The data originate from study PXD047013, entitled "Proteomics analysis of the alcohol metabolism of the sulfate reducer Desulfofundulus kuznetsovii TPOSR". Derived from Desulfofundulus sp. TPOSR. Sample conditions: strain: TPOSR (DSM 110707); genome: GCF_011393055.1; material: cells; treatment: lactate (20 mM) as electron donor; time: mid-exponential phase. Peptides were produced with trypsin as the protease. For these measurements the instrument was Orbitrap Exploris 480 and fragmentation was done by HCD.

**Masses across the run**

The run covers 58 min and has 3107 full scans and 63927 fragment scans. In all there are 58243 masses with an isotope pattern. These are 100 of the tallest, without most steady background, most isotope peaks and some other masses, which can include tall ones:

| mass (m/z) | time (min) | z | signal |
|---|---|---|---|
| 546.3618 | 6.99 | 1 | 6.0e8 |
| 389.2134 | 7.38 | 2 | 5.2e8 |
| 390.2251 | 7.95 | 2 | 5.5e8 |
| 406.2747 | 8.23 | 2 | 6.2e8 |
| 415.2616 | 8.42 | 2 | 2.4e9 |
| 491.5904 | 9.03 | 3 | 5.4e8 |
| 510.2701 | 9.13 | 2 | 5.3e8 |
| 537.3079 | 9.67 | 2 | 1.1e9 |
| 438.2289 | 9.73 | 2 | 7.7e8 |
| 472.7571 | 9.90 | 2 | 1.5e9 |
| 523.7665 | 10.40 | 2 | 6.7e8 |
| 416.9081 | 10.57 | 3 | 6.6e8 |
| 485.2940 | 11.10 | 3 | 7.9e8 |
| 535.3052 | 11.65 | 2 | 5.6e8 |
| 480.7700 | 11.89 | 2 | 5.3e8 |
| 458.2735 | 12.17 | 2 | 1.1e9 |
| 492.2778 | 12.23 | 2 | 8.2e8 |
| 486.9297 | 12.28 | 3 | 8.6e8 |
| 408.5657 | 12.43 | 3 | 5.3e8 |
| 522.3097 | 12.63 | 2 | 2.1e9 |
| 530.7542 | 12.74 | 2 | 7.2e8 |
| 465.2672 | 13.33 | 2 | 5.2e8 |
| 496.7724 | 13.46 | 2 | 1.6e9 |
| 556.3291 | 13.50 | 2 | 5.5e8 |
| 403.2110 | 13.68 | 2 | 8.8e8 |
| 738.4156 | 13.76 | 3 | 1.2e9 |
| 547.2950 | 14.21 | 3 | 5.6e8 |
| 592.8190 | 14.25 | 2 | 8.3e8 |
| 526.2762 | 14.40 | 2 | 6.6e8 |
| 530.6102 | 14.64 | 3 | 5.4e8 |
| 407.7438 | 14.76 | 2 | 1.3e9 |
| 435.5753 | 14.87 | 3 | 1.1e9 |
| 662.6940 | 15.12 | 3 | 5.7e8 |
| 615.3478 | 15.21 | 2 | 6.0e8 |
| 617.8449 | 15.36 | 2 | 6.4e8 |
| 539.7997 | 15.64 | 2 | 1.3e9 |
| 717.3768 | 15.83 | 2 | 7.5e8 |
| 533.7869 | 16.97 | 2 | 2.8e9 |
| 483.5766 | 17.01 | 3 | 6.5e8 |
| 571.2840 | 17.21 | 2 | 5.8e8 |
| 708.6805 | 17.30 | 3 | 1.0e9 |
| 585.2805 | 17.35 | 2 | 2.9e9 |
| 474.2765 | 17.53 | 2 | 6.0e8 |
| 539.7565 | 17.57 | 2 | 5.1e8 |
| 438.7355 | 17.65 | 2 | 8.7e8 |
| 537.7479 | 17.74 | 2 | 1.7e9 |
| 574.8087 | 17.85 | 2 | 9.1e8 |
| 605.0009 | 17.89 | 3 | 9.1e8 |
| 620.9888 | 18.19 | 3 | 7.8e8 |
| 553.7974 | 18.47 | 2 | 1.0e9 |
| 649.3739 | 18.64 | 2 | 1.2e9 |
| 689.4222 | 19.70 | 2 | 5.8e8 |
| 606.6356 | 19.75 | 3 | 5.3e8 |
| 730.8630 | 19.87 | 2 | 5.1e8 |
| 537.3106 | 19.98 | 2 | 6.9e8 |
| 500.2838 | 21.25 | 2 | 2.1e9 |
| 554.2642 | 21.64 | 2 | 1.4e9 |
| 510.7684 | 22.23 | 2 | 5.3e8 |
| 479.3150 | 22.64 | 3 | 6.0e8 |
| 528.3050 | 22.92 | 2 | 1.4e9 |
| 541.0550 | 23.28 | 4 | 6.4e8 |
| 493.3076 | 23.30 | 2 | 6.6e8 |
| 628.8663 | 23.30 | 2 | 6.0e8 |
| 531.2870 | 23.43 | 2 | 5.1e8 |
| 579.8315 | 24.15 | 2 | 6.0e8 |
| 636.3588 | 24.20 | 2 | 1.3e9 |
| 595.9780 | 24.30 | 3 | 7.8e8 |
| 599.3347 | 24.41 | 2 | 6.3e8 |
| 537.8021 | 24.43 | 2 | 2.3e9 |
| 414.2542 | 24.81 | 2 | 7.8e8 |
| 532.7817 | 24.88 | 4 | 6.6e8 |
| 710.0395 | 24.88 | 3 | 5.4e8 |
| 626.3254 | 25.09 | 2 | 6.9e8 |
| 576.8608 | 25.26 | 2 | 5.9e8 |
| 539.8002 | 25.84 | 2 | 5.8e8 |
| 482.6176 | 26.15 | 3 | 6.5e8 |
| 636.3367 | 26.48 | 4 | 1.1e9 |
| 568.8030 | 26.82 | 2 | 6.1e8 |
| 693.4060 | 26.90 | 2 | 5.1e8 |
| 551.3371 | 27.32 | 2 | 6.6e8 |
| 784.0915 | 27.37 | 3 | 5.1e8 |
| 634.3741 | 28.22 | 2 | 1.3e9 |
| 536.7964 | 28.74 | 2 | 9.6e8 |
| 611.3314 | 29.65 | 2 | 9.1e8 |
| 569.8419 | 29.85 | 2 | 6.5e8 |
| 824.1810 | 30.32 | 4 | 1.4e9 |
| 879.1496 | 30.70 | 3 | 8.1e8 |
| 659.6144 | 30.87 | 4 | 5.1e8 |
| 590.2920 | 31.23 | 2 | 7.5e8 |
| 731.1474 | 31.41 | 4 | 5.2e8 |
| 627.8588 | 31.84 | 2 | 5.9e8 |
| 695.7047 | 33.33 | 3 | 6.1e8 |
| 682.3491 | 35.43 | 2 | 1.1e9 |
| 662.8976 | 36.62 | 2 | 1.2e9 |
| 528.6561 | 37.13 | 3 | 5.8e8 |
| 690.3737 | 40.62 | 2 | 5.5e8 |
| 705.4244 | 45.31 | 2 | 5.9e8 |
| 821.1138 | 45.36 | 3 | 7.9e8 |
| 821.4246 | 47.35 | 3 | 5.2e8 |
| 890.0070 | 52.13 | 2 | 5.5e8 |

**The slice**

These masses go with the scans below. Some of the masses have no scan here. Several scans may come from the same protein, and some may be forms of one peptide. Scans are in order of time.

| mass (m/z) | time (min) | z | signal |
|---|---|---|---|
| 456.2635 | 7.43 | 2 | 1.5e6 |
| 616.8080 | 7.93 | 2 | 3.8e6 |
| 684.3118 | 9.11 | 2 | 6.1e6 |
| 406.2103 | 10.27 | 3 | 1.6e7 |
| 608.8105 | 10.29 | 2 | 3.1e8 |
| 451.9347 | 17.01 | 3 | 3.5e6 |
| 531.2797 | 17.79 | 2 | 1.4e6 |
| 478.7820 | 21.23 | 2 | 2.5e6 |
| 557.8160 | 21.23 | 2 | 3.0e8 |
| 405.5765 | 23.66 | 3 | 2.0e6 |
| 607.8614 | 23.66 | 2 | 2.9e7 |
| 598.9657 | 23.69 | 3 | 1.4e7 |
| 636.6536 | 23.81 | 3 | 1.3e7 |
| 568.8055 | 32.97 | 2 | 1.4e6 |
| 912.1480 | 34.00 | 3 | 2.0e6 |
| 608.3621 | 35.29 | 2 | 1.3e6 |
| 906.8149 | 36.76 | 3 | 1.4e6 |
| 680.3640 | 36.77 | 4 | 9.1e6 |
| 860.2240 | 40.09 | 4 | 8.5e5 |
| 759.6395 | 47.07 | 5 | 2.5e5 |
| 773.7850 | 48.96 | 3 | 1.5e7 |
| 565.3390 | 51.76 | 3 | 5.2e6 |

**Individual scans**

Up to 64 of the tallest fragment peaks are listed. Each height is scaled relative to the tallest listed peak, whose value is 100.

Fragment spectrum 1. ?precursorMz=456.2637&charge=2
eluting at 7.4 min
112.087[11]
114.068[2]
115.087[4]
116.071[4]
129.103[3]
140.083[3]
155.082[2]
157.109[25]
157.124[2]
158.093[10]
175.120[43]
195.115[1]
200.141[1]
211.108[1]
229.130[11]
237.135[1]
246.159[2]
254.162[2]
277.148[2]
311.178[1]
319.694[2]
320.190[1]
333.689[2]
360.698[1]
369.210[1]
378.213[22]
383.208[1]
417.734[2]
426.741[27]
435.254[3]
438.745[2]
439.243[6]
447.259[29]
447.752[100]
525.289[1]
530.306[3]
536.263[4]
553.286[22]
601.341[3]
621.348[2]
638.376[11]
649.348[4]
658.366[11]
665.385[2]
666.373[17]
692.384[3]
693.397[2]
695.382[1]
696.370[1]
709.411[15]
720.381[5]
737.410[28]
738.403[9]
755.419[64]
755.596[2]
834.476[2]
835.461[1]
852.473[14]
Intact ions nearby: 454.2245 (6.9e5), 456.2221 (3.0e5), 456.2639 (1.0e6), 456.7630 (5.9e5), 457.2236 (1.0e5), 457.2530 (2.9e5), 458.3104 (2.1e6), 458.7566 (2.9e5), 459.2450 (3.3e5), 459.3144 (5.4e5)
First choice: RPGAGNIAR
How sure: very strong
Alternatives: none found
Source protein: Nicotinate-nucleotide--dimethylbenzimidazole phosphoribosyltransferase (cobT, A0A1M6EZJ1, Desulfofundulus thermosubterraneus)
Peaks accounted for:
112.087: R-NH3 immonium
155.082: internal PG
157.109: y1-H2O
158.093: y1-NH3
175.120: y1
229.130: y2-NH3
237.135: b2-NH3
246.159: y2
254.162: b2
277.148: b6++
333.689: b7++
360.698: b8-NH3++
369.210: b8++
378.213: y8++
439.243: b5
447.259: precursor-H2O++
447.752: precursor-NH3++
525.289: a6
530.306: y5
536.263: b6-NH3
553.286: b6
601.341: y6
638.376: a7
649.348: b7-NH3
658.366: y7
666.373: b7
709.411: a8
720.381: b8-NH3
737.410: b8
755.419: y8

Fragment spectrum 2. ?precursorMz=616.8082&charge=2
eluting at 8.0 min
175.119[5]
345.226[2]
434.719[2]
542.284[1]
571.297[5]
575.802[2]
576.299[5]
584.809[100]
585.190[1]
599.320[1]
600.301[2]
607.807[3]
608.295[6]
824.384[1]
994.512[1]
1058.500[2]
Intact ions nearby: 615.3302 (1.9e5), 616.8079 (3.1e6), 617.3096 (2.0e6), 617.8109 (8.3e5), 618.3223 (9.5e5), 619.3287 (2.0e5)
First choice: GPAM(+15.99)TREEAVR
How sure: weak
Alternatives: none found
Source protein: Nicotinate-nucleotide--dimethylbenzimidazole phosphoribosyltransferase (cobT, A0A1M6EZJ1, Desulfofundulus thermosubterraneus), if the peptide is right
Peaks accounted for:
175.119: y1
345.226: y3
584.809: precursor-CH4SO++
607.807: precursor-H2O++
608.295: precursor-NH3++
1058.500: b10

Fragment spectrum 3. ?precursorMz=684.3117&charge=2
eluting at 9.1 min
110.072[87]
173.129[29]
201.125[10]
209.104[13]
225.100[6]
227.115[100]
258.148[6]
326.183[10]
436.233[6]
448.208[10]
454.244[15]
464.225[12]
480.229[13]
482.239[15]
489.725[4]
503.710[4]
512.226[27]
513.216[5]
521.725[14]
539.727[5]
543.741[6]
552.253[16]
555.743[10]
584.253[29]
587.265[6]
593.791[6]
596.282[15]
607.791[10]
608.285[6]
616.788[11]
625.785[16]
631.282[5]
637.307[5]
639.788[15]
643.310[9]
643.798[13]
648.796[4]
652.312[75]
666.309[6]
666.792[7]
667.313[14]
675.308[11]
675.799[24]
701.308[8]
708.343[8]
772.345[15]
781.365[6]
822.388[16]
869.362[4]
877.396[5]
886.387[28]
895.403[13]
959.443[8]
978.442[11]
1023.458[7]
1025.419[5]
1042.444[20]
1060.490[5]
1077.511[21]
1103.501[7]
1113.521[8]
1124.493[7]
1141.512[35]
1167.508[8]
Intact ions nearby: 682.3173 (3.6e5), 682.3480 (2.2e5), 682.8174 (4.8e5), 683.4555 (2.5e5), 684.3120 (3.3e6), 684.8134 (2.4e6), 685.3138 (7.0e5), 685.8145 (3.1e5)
First choice: SLGSHNANNM(+15.99)VHA
How sure: very strong
Alternatives: none found
Source protein: Small ribosomal subunit protein uS5 (rpsE, A0A1M6G9G6, Desulfofundulus thermosubterraneus)
Peaks accounted for:
110.072: H immonium
173.129: a2
201.125: b2
209.104: y2-H2O
225.100: internal SH
227.115: y2
258.148: b3
326.183: y3
448.208: b9++
454.244: a5
464.225: b5-H2O
480.229: y9-CH4SO++
482.239: b5
503.710: y9-NH3++
512.226: y9++
513.216: b10-NH3++
521.725: b10++
552.253: y11-CH4SO++
555.743: y10++
584.253: y11++
587.265: y5
596.282: b6
631.282: b12-NH3++
637.307: y6-CH4SO
639.788: b12++
652.312: precursor-CH4SO++
667.313: b7
675.308: precursor-H2O++
675.799: precursor-NH3++
701.308: y6
708.343: y7-CH4SO
772.345: y7
781.365: b8
822.388: y8-CH4SO
869.362: y8-NH3
877.396: b9-H2O
886.387: y8
895.403: b9
978.442: b10-CH4SO
1023.458: y9
1025.419: b10-NH3
1042.444: b10
1077.511: b11-CH4SO
1103.501: y11-CH4SO
1113.521: a11
1124.493: b11-NH3
1141.512: b11
1167.508: y11

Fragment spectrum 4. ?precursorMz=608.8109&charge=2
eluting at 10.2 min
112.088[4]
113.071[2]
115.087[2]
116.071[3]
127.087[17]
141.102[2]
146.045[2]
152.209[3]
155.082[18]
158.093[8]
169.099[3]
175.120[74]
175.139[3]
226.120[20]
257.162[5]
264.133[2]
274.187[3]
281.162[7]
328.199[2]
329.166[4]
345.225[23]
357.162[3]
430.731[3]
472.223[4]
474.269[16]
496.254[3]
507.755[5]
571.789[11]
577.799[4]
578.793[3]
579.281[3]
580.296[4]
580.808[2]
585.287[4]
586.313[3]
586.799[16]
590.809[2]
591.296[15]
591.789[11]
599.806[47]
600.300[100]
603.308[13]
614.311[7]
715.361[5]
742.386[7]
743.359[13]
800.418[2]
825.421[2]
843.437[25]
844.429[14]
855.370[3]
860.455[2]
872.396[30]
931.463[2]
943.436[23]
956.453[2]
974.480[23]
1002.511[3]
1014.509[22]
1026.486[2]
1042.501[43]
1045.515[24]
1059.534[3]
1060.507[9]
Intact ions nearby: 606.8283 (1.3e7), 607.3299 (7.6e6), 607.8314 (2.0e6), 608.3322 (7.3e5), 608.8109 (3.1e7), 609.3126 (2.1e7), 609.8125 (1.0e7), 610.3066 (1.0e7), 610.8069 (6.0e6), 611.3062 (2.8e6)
First choice: GPAMTREEAVR
How sure: very strong
Alternatives: none found
Source protein: Nicotinate-nucleotide--dimethylbenzimidazole phosphoribosyltransferase (cobT, A0A1M6EZJ1, Desulfofundulus thermosubterraneus)
Peaks accounted for:
112.088: R-NH3 immonium
127.087: a2
141.102: internal PA-CO
155.082: b2
158.093: y1-NH3
169.099: internal PA
175.120: y1
226.120: b3
257.162: y2-NH3
274.187: y2
328.199: y3-NH3
329.166: a4
345.225: y3
357.162: b4
430.731: y7++
472.223: b9++
474.269: y4
496.254: y8++
571.789: y10-NH3++
580.296: y10++
586.313: a6
599.806: precursor-H2O++
600.300: precursor-NH3++
603.308: y5
614.311: b6
715.361: a7
742.386: y6-NH3
743.359: b7
843.437: y7-NH3
855.370: b8-NH3
860.455: y7
872.396: b8
943.436: b9
974.480: y8-NH3
1014.509: a10
1042.501: b10
1045.515: y9-NH3

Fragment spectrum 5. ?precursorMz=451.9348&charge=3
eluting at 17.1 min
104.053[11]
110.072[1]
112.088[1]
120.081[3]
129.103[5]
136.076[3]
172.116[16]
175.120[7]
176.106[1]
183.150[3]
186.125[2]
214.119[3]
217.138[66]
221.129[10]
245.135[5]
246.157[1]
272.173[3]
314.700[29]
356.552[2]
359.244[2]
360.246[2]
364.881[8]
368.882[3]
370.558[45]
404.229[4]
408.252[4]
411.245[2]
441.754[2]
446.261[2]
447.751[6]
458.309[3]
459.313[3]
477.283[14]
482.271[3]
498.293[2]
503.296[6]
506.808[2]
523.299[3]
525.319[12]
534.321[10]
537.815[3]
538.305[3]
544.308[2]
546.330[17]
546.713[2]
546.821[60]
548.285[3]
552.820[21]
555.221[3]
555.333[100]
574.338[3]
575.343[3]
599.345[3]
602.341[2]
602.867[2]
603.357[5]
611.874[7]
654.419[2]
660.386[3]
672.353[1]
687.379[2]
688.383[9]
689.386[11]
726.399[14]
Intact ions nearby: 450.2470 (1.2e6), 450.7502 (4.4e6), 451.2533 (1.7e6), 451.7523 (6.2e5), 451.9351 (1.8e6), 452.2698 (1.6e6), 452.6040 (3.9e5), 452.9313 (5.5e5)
First choice: MIPLRDSIRPR
How sure: very strong
Alternatives: none found
Source protein: Membrane associated serine protease, rhomboid family (SAMN02745219_02325, A0A1M6IHL1, Desulfofundulus thermosubterraneus)
Peaks accounted for:
104.053: M immonium
112.088: R-NH3 immonium
175.120: y1
217.138: a2
245.135: b2
272.173: y2
314.700: y5++
370.558: y9+++
408.252: y10+++
411.245: y3-NH3
441.754: y7-NH3++
446.261: precursor-NH3+++
482.271: internal PLRD
498.293: y8-NH3++
506.808: y8++
546.330: y9-H2O++
546.821: y9-NH3++
555.333: y9++
602.867: y10-H2O++
603.357: y10-NH3++
611.874: y10++
726.399: b6

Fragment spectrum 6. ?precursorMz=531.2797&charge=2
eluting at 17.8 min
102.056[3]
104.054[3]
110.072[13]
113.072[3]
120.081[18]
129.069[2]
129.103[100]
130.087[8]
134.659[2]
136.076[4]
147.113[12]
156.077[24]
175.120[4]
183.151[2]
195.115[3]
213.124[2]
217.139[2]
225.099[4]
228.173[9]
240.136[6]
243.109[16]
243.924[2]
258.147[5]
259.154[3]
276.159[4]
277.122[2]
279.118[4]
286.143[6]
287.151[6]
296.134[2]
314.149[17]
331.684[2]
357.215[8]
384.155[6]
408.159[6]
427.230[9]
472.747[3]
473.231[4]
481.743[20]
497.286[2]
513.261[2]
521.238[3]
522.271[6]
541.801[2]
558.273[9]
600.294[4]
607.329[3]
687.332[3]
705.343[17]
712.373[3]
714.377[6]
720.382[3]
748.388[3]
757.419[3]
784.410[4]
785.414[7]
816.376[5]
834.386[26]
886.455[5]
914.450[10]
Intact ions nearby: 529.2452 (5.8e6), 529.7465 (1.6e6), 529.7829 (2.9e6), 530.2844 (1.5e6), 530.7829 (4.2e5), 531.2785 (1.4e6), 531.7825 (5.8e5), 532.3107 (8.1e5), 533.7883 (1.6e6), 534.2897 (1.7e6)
First choice: VKEFMIASH
How sure: very strong
Alternatives: none found
Source protein: Nicotinate-nucleotide--dimethylbenzimidazole phosphoribosyltransferase (cobT, A0A1M6EZJ1, Desulfofundulus thermosubterraneus)
Peaks accounted for:
102.056: E immonium
104.054: M immonium
110.072: H immonium
120.081: F immonium
156.077: y1
225.099: y2-H2O
228.173: b2
240.136: internal KE-H2O
243.109: y2
258.147: internal KE
277.122: internal EF
279.118: internal FM
296.134: y3-H2O
314.149: y3
357.215: b3
408.159: internal EFM
427.230: y4
473.231: y8-NH3++
481.743: y8++
522.271: precursor-H2O++
558.273: y5
687.332: y6-H2O
705.343: y6
816.376: y7-H2O
834.386: y7

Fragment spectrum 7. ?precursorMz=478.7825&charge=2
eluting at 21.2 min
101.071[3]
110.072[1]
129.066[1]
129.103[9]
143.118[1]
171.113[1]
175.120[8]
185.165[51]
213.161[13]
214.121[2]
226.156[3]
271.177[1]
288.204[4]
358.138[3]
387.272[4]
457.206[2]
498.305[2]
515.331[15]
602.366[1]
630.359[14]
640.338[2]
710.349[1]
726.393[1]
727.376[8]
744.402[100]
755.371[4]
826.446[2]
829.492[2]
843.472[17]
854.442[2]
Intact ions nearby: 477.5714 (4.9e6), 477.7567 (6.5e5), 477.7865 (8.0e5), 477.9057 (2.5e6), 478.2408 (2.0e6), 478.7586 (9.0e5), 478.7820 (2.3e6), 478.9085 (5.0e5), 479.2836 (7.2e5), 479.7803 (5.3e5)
First choice: LVNDQVLR
How sure: very strong
Alternatives: none found
Source protein: Nicotinate-nucleotide--dimethylbenzimidazole phosphoribosyltransferase (cobT, A0A1M6EZJ1, Desulfofundulus thermosubterraneus)
Peaks accounted for:
101.071: Q immonium
175.120: y1
185.165: a2
213.161: b2
214.121: internal VN
271.177: y2-NH3
288.204: y2
358.138: internal NDQ
387.272: y3
457.206: internal VNDQ
498.305: y4-NH3
515.331: y4
630.359: y5
726.393: y6-H2O
727.376: y6-NH3
744.402: y6
826.446: y7-NH3
843.472: y7

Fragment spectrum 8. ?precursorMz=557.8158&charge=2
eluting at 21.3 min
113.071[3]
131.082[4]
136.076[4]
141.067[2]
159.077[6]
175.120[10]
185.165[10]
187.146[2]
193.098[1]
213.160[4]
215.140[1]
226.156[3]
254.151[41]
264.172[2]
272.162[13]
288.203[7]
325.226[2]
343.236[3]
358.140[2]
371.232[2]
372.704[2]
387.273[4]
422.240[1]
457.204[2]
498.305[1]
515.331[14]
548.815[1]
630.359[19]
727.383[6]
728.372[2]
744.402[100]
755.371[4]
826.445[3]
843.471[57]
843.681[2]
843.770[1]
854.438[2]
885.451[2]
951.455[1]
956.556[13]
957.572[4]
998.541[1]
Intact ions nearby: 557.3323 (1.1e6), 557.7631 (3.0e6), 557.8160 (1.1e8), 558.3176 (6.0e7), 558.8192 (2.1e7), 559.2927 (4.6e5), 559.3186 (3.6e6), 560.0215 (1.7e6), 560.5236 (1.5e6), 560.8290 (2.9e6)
Against scan 7, the neutral mass is about 158.07 Da heavier. The two peak together, so the shorter may have broken off the longer in the ion source. The peaks in common include scan 7's y1, y2, y3, y4, y5, y6 and y7. Shifted by that mass: scan 7's b2 to 371.232 (b4 here).
First choice: GTLVNDQVLR
How sure: very strong
Alternatives: none found
Source protein: Nicotinate-nucleotide--dimethylbenzimidazole phosphoribosyltransferase (cobT, A0A1M6EZJ1, Desulfofundulus thermosubterraneus)
Peaks accounted for:
131.082: a2
141.067: b2-H2O
159.077: b2
175.120: y1
185.165: internal LV-CO
187.146: internal TL-CO
213.160: internal LV
215.140: internal TL
254.151: b3-H2O
272.162: b3
288.203: y2
343.236: a4
358.140: internal NDQ
371.232: b4
372.704: y6++
387.273: y3
422.240: y7++
457.204: internal VNDQ
498.305: y4-NH3
515.331: y4
548.815: precursor-H2O++
630.359: y5
727.383: y6-NH3
744.402: y6
826.445: y7-NH3
843.471: y7
956.556: y8

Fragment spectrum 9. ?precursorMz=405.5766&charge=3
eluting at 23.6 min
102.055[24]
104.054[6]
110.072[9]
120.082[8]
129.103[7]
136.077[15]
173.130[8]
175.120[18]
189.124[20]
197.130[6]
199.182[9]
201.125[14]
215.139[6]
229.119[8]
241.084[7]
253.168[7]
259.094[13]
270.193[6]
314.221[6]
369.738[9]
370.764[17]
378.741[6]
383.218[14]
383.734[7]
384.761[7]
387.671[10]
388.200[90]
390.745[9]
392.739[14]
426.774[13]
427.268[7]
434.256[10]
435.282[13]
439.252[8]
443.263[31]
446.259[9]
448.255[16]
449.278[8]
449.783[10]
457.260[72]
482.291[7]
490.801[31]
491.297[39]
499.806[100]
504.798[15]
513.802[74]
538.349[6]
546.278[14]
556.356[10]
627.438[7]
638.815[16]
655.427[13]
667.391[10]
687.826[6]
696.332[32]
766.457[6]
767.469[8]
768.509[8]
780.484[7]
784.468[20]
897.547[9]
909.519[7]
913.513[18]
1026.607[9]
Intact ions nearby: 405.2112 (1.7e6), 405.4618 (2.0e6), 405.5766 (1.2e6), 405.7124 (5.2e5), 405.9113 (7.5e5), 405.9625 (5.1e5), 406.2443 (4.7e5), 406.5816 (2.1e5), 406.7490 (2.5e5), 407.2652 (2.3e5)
First choice: LRGKTVEELLG
How sure: very strong
Alternatives: none found
Source protein: Small ribosomal subunit protein uS5 (rpsE, A0A1M6G9G6, Desulfofundulus thermosubterraneus)
Peaks accounted for:
102.055: E immonium
189.124: y2
253.168: b2-NH3
270.193: b2
383.734: b7-H2O++
392.739: b7++
448.255: b8-H2O++
457.260: b8++
504.798: b9-H2O++
513.802: b9++
538.349: b5-H2O
556.356: b5
655.427: b6
766.457: b7-H2O
784.468: b7
913.513: b8
1026.607: b9

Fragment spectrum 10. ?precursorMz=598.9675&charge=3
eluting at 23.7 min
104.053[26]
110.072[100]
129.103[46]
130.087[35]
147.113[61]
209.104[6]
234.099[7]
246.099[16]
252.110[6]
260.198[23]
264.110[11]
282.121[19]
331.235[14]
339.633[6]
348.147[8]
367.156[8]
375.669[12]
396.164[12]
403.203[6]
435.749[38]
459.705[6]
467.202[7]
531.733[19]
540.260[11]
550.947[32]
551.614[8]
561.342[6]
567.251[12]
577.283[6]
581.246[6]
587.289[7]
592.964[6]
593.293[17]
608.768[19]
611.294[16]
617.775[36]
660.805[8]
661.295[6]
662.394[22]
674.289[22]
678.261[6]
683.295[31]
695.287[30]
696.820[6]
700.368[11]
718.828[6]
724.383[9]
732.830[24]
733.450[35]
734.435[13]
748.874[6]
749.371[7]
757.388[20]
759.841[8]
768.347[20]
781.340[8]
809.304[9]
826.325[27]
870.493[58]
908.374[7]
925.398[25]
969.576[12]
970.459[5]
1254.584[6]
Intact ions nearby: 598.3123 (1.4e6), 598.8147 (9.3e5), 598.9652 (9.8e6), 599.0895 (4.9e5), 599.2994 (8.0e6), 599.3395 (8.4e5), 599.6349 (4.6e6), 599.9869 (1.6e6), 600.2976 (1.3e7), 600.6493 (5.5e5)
First choice: GSHNANNMVHATMVALK
How sure: very strong
Alternatives: none found
Source protein: Small ribosomal subunit protein uS5 (rpsE, A0A1M6G9G6, Desulfofundulus thermosubterraneus)
Peaks accounted for:
104.053: M immonium
110.072: H immonium
129.103: y1-H2O
130.087: y1-NH3
147.113: y1
209.104: internal HA
252.110: internal HN
260.198: y2
264.110: b3-H2O
282.121: b3
331.235: y3
339.633: b7-NH3++
348.147: b7++
396.164: b4
403.203: internal ATMV
435.749: y8++
467.202: b5
531.733: b10++
550.947: y15+++
561.342: y5
567.251: b11++
581.246: b6
592.964: precursor-H2O+++
593.293: precursor-NH3+++
608.768: b12-H2O++
617.775: b12++
662.394: y6
674.289: b13-H2O++
678.261: b7-NH3
683.295: b13++
695.287: b7
700.368: y13++
732.830: b14++
748.874: y14-NH3++
749.371: y14-NH3++ M+1
757.388: y14++
759.841: b15-NH3++
768.347: b15++
809.304: b8-NH3
826.325: b8
870.493: y8
908.374: b9-NH3
925.398: b9

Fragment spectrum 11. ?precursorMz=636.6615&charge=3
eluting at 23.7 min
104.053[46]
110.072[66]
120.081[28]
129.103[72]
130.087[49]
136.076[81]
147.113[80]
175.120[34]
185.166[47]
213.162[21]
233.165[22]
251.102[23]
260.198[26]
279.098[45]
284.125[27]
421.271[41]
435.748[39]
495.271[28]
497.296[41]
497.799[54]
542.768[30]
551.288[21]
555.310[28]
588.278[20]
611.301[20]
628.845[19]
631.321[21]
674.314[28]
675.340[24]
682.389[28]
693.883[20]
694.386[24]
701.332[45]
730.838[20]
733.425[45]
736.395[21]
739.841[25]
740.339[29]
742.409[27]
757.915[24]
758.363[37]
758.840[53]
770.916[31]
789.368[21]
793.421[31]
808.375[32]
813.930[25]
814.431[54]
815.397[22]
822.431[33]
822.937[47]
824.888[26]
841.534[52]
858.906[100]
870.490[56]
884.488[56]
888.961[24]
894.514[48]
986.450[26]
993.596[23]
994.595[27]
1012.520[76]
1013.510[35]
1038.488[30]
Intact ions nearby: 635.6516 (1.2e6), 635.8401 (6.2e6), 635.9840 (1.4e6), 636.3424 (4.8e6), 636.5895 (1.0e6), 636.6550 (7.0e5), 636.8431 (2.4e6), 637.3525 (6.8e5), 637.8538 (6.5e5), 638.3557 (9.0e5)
Against scan 10, the neutral mass is about 113.08 Da heavier. Shared peaks include that scan's y1, y2, y8 and y8++. Shifted by that mass, divided by the ion's charge: that scan's b7 to 808.375 (b8 here), b9 to 1038.488 (b10 here), b10++ to 588.278 (b11++ here), b12++ to 674.314 (b13++ here), b13++ to 739.841 (b14++ here).
First choice: LGSHNANNMVHATMVALK
How sure: strong
Alternatives: none found
Source protein: Small ribosomal subunit protein uS5 (rpsE, A0A1M6G9G6, Desulfofundulus thermosubterraneus)
Peaks accounted for:
104.053: M immonium
110.072: H immonium
129.103: y1-H2O
130.087: y1-NH3
147.113: y1
260.198: y2
435.748: y8++
588.278: b11++
674.314: b13++
730.838: b14-H2O++
733.425: y7
739.841: b14++
740.339: b14++ M+1
789.368: b15++
808.375: b8
824.888: b16++
870.490: y8
1038.488: b10

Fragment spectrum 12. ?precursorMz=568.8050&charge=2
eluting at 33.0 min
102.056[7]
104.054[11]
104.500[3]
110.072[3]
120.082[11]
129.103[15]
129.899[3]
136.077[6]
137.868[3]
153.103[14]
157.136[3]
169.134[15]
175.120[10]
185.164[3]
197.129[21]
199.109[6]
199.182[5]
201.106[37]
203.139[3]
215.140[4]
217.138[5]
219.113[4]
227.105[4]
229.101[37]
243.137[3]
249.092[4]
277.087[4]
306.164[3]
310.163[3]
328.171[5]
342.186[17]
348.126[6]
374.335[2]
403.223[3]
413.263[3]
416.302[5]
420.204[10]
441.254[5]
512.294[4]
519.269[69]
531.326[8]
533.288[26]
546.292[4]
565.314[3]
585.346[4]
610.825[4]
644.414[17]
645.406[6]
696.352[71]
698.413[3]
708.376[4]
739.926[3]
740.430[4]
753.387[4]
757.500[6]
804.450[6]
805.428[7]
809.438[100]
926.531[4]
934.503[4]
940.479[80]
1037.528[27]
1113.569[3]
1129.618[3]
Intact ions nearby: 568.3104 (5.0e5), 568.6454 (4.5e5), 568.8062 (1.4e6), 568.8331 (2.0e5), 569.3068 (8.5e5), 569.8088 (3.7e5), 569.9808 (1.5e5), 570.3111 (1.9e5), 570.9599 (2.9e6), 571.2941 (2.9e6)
First choice: VPMLYLNMR
How sure: very strong
Alternatives: none found
Source protein: Nicotinate-nucleotide--dimethylbenzimidazole phosphoribosyltransferase (cobT, A0A1M6EZJ1, Desulfofundulus thermosubterraneus)
Peaks accounted for:
104.054: M immonium
136.077: Y immonium
169.134: a2
175.120: y1
197.129: b2
201.106: internal PM-CO
229.101: internal PM
306.164: y2
310.163: b3-H2O
328.171: b3
342.186: internal PML
413.263: a4
420.204: y3
441.254: b4
519.269: y8++
533.288: y4
696.352: y5
809.438: y6
940.479: y7
1037.528: y8

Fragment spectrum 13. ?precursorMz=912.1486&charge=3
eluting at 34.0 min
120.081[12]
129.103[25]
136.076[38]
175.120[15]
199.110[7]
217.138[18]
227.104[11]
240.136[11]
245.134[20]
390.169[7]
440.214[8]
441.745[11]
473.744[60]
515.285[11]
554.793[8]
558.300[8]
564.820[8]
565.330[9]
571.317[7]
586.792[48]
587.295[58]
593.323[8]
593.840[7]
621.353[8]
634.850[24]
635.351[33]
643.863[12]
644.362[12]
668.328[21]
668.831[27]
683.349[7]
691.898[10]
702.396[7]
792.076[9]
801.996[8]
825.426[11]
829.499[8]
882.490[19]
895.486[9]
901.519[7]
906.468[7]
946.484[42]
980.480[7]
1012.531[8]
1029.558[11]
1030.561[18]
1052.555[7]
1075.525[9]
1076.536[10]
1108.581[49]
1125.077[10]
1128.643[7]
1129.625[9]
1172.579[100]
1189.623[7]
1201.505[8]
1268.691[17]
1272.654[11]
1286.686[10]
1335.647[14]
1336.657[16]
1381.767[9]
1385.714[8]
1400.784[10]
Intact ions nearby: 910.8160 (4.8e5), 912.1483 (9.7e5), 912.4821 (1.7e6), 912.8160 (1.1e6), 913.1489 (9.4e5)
First choice: MLLEKTIAEVGTLYPEPM(+15.99)AEAQKR
How sure: very strong
Alternatives: none found
Source protein: Nicotinate-nucleotide--dimethylbenzimidazole phosphoribosyltransferase (cobT, A0A1M6EZJ1, Desulfofundulus thermosubterraneus)
Peaks accounted for:
136.076: Y immonium
175.120: y1
199.110: internal PE-CO
217.138: a2
227.104: internal PE
245.134: b2
390.169: internal YPE
441.745: y8-CH4SO++
473.744: y8++
515.285: b9++
554.793: y10-CH4SO++
564.820: b10++
586.792: y10++
587.295: y10++ M+1
593.323: b11++
634.850: b12-H2O++
635.351: b12-NH3++
643.863: b12++
644.362: b12++ M+1
668.328: y11++
668.831: y11++ M+1
691.898: b13-NH3++
702.396: y6
829.499: b7
882.490: y8-CH4SO
906.468: precursor-NH3+++
946.484: y8
1012.531: b9-NH3
1029.558: b9
1052.555: b19++
1075.525: y9
1076.536: y9 M+1
1108.581: y10-CH4SO
1128.643: b10
1172.579: y10
1268.691: b12-H2O
1286.686: b12
1335.647: y11
1336.657: y11 M+1
1381.767: b13-H2O

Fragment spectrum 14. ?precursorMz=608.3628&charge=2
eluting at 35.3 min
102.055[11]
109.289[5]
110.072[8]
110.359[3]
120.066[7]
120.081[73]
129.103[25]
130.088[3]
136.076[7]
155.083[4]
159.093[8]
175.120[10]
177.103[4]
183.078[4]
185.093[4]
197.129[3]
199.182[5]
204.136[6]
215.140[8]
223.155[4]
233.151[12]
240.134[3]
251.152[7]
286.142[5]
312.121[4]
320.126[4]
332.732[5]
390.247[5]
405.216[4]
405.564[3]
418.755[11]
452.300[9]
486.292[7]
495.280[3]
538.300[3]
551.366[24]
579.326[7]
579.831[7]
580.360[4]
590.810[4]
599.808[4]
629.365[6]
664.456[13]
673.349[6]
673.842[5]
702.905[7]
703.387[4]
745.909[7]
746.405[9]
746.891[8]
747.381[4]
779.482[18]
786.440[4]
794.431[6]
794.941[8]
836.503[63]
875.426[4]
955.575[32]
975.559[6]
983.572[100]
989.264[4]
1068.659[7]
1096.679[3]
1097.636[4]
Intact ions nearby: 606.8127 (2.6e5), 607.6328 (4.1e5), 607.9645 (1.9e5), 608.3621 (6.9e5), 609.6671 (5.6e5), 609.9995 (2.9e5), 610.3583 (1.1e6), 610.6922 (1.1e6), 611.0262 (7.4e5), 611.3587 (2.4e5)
First choice: RVPVVIDGFIT
How sure: very strong
Alternatives: none found
Source protein: Nicotinate-nucleotide--dimethylbenzimidazole phosphoribosyltransferase (cobT, A0A1M6EZJ1, Desulfofundulus thermosubterraneus)
Peaks accounted for:
102.055: y1-H2O
120.066: y1
120.081: F immonium
197.129: internal VP
215.140: y2-H2O
233.151: y2
286.142: internal IDG
320.126: internal DGF
332.732: b6++
390.247: b7++
418.755: b8++
452.300: b4
551.366: b5
664.456: b6
746.405: y7-H2O
779.482: b7
836.503: b8
955.575: a9
983.572: b9

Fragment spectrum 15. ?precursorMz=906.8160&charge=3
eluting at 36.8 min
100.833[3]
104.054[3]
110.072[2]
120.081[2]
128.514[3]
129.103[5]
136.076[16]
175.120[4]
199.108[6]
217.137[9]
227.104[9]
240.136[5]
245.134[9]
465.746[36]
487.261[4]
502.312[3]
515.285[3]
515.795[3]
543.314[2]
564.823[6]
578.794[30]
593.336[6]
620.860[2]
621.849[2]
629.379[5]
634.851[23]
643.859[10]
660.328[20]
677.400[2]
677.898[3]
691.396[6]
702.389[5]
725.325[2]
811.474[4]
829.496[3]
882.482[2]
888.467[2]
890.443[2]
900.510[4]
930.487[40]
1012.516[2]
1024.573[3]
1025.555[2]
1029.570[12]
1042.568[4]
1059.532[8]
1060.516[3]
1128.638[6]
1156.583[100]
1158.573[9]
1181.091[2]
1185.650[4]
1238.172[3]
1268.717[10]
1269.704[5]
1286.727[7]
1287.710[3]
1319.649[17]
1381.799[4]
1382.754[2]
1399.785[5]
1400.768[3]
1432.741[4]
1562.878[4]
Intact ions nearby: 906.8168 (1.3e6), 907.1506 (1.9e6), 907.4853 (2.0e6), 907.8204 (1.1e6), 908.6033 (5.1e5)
Against scan 13, the neutral mass is about 16.00 Da lighter. The peaks in common include scan 13's b9, b9++, b10, b10++, b11++, b12++, y1 and y6. Shifted by that mass, divided by the ion's charge: scan 13's y8 to 930.487, y8++ to 465.746, y9 to 1059.532, y10 to 1156.583, y10++ to 578.794.
First choice: MLLEKTIAEVGTLYPEPMAEAQKR
How sure: very strong
Alternatives: none found
Source protein: Nicotinate-nucleotide--dimethylbenzimidazole phosphoribosyltransferase (cobT, A0A1M6EZJ1, Desulfofundulus thermosubterraneus)
Peaks accounted for:
104.054: M immonium
136.076: Y immonium
175.120: y1
199.108: internal PE-CO
217.137: a2
227.104: internal PE
245.134: b2
465.746: y8++
487.261: b4
502.312: y4
515.285: b9++
564.823: b10++
578.794: y10++
593.336: b11++
634.851: b12-H2O++
643.859: b12++
660.328: y11++
691.396: b13-H2O++
702.389: y6
811.474: b7-H2O
829.496: b7
930.487: y8
1029.570: b9
1059.532: y9
1128.638: b10
1156.583: y10
1185.650: b11
1268.717: b12-H2O
1269.704: b12-NH3
1286.727: b12
1319.649: y11
1381.799: b13-H2O
1382.754: b13-NH3
1399.785: b13
1432.741: y12
1562.878: b14

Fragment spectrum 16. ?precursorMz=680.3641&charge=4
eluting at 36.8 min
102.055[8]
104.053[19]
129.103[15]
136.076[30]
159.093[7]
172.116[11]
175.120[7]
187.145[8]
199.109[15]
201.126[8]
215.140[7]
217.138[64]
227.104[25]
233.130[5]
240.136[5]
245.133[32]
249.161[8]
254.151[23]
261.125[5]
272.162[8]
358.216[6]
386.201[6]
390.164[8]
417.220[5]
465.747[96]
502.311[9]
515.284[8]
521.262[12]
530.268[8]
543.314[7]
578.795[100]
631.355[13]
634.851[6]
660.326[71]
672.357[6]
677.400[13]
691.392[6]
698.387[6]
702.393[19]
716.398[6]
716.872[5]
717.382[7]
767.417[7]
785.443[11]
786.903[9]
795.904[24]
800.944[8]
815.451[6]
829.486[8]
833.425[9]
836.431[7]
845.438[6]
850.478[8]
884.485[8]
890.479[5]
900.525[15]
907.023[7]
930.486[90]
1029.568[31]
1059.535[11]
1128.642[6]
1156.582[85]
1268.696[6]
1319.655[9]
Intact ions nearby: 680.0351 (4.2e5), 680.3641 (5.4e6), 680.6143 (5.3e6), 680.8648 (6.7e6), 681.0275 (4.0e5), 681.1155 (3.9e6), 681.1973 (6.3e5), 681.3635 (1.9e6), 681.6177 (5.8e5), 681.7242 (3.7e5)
The same neutral mass as scan 15, at another charge and at about the same time. Recurring here: scan 15's y6, y8, y8++, y9, y10, y10++, y11 and y11++.
First choice: MLLEKTIAEVGTLYPEPMAEAQKR
How sure: very strong
Alternatives: none found
Source protein: Nicotinate-nucleotide--dimethylbenzimidazole phosphoribosyltransferase (cobT, A0A1M6EZJ1, Desulfofundulus thermosubterraneus)
Peaks accounted for:
102.055: E immonium
104.053: M immonium
136.076: Y immonium
175.120: y1
187.145: internal TI-CO
199.109: internal PE-CO
215.140: internal TI
217.138: a2
227.104: internal PE
233.130: internal YP-CO
245.133: b2
254.151: internal GTL-H2O
261.125: internal YP
272.162: internal GTL
358.216: b3
386.201: y10+++
390.164: internal YPE
417.220: y7++
465.747: y8++
502.311: y4
515.284: b9++
521.262: y9-H2O++
530.268: y9++
578.795: y10++
631.355: y5
634.851: b12-H2O++
660.326: y11++
691.392: b13-H2O++
698.387: b6-H2O
702.393: y6
716.398: b6
716.872: y12++
786.903: y14-H2O++
795.904: y14++
829.486: b7
833.425: y7
836.431: y15-H2O++
845.438: y15++
900.525: b8
930.486: y8
1029.568: b9
1059.535: y9
1128.642: b10
1156.582: y10
1268.696: b12-H2O
1319.655: y11

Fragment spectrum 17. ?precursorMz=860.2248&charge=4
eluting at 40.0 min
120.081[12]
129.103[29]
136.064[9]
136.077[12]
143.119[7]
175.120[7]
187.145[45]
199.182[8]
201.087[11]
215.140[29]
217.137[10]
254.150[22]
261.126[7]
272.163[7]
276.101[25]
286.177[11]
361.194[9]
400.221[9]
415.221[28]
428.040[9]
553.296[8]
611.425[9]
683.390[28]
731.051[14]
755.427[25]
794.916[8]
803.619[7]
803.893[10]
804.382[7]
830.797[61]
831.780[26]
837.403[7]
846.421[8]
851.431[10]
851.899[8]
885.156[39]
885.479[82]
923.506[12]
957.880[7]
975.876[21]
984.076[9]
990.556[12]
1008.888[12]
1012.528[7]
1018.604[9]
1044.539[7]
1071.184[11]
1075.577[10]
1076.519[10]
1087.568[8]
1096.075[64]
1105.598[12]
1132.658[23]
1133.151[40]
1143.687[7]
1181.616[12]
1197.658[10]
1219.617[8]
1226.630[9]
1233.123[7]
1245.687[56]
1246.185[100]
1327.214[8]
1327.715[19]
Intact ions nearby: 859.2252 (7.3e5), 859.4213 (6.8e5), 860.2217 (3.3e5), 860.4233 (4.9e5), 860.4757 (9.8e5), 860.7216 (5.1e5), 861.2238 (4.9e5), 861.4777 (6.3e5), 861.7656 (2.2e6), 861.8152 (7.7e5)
First choice: TIAEVGTLYPEPMAEAQKRLDSLIKPPGSLGR
How sure: strong
Alternatives: none found
Source protein: Nicotinate-nucleotide--dimethylbenzimidazole phosphoribosyltransferase (cobT, A0A1M6EZJ1, Desulfofundulus thermosubterraneus)
Peaks accounted for:
136.077: Y immonium
175.120: y1
187.145: a2
215.140: b2
254.150: internal GTL-H2O
272.163: internal GTL
286.177: b3
415.221: b4
553.296: b6-H2O
683.390: y7
755.427: y21+++
830.797: y23+++
885.156: y24+++
1245.687: y23++
1246.185: y23++ M+1
1327.214: y24++
1327.715: y24++ M+1

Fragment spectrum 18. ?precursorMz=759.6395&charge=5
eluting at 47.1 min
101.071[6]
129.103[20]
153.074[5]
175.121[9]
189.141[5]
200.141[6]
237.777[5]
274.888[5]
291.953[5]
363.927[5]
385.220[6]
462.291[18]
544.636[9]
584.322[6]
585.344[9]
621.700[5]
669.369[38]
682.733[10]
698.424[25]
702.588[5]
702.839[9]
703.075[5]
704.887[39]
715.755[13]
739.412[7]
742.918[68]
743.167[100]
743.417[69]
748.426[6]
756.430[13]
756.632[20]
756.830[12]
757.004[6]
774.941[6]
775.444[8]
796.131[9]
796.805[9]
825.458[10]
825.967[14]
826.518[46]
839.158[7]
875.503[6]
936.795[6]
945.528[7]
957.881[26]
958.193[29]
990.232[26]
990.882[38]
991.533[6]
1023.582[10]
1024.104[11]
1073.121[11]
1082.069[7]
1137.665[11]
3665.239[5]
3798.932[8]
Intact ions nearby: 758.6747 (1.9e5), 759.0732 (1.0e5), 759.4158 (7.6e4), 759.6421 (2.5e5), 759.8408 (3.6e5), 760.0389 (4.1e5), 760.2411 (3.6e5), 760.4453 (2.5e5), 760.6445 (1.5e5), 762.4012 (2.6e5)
First choice: RLDSLIKPPGSLGRLEELAVQLAGITGNPRPVVGDR
How sure: strong
Alternatives: none found
Source protein: Nicotinate-nucleotide--dimethylbenzimidazole phosphoribosyltransferase (cobT, A0A1M6EZJ1, Desulfofundulus thermosubterraneus)
Peaks accounted for:
101.071: Q immonium
175.121: y1
385.220: b3
462.291: b8++
584.322: y11++
585.344: b5
669.369: y13++
682.733: b19+++
698.424: b6
704.887: y14++
715.755: b20+++
796.131: b22+++
825.458: y16++
825.967: y16++ M+1
826.518: b7
957.881: y28+++
990.232: y29+++
991.533: y9-H2O
1023.582: b19++
1073.121: b20++

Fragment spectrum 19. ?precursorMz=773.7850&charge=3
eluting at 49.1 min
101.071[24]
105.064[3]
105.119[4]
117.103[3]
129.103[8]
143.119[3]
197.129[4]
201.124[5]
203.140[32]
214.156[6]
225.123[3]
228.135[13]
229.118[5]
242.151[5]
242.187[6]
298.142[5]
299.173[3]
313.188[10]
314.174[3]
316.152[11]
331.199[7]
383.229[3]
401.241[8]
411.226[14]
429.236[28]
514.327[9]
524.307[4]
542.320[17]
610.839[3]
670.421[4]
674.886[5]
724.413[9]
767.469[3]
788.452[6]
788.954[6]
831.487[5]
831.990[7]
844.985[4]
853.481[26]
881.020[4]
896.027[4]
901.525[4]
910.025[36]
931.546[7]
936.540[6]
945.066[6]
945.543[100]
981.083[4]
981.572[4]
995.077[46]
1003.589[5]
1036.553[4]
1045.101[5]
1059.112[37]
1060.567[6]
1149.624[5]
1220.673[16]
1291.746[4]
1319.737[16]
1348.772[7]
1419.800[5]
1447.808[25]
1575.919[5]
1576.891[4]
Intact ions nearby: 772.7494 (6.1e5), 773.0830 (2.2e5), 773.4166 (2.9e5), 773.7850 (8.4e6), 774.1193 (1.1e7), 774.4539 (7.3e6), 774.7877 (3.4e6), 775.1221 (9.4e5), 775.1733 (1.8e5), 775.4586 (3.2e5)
First choice: LDSLIKPPGSLGRLEELAVQLA
How sure: very strong
Alternatives: none found
Source protein: Nicotinate-nucleotide--dimethylbenzimidazole phosphoribosyltransferase (cobT, A0A1M6EZJ1, Desulfofundulus thermosubterraneus)
Peaks accounted for:
101.071: Q immonium
201.124: a2
203.140: y2
214.156: internal QL-CO
228.135: internal VQ
229.118: b2
242.151: internal QL
242.187: internal IK
298.142: b3-H2O
299.173: internal AVQ
313.188: y3-H2O
314.174: y3-NH3
316.152: b3
331.199: y3
401.241: a4
411.226: b4-H2O
429.236: b4
514.327: a5
524.307: b5-H2O
542.320: b5
670.421: b6
767.469: b7
788.954: b15++
853.481: b16++
910.025: b17++
936.540: b18-H2O++
945.543: b18++
995.077: b19++
1059.112: b20++

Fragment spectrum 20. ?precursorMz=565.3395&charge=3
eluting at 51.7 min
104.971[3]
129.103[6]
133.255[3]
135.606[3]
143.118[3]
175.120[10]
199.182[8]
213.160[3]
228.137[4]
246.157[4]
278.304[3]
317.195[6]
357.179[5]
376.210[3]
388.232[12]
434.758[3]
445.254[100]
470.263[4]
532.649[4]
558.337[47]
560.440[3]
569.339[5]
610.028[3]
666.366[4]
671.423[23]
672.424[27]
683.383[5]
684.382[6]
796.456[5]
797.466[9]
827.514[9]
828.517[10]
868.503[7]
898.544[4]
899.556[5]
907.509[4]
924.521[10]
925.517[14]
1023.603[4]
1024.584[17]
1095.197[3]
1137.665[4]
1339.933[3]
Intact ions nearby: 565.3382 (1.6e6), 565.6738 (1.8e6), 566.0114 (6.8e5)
First choice: VGGLEIGGLAGVILGAAAR
How sure: very strong
Alternatives: none found
Source protein: Nicotinate-nucleotide--dimethylbenzimidazole phosphoribosyltransferase (cobT, A0A1M6EZJ1, Desulfofundulus thermosubterraneus)
Peaks accounted for:
129.103: a2
175.120: y1
213.160: internal VI
228.137: internal GGL
246.157: y2
317.195: y3
357.179: internal GGLE
388.232: y4
445.254: y5
558.337: y6
569.339: b6
671.423: y7
683.383: b8
796.456: b9
827.514: y9
898.544: y10
924.521: b11

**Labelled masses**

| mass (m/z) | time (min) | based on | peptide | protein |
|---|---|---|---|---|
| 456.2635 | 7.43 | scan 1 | RPGAGNIAR | cobT |
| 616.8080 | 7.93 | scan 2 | GPAM(+15.99)TREEAVR (uncertain) | cobT, if the peptide is right |
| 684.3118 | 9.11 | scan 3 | SLGSHNANNM(+15.99)VHA | rpsE |
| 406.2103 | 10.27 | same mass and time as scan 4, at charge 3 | GPAMTREEAVR | cobT |
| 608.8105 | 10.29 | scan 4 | GPAMTREEAVR | cobT |
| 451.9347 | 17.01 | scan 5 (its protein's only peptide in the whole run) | MIPLRDSIRPR | Membrane associated serine protease, rhomboid family (A0A1M6IHL1) (rests on one peptide) |
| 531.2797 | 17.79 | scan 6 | VKEFMIASH | cobT |
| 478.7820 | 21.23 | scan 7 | LVNDQVLR | cobT |
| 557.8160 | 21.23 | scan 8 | GTLVNDQVLR | cobT |
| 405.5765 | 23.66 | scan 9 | LRGKTVEELLG | rpsE |
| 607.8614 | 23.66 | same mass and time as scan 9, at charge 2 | LRGKTVEELLG | rpsE |
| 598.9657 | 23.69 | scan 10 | GSHNANNMVHATMVALK | rpsE |
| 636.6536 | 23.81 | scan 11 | LGSHNANNMVHATMVALK | rpsE |
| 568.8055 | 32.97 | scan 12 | VPMLYLNMR | cobT |
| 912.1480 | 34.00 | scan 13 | MLLEKTIAEVGTLYPEPM(+15.99)AEAQKR | cobT |
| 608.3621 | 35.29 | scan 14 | RVPVVIDGFIT | cobT |
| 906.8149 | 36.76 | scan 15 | MLLEKTIAEVGTLYPEPMAEAQKR | cobT |
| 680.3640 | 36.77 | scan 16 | MLLEKTIAEVGTLYPEPMAEAQKR | cobT |
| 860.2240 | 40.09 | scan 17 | TIAEVGTLYPEPMAEAQKRLDSLIKPPGSLGR | cobT |
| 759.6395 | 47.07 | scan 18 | RLDSLIKPPGSLGRLEELAVQLAGITGNPRPVVGDR | cobT |
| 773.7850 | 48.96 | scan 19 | LDSLIKPPGSLGRLEELAVQLA | cobT |
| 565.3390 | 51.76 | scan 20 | VGGLEIGGLAGVILGAAAR | cobT |

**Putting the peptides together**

- Scans 1, 4, 6, 7, 8, 12, 13, 14, 15, 16, 17, 18, 19 and 20: 12 peptides of Nicotinate-nucleotide--dimethylbenzimidazole phosphoribosyltransferase (cobT, A0A1M6EZJ1, Desulfofundulus thermosubterraneus). These scans cover residues 1-59, 130-149, 201-210, 237-266, 280-288 and 305-313 of its 355 residues. Scan 2 may belong here too.
- Scans 3, 9, 10 and 11: 4 peptides of Small ribosomal subunit protein uS5 (rpsE, A0A1M6G9G6, Desulfofundulus thermosubterraneus). These scans cover residues 127-145 and 156-166 of its 166 residues.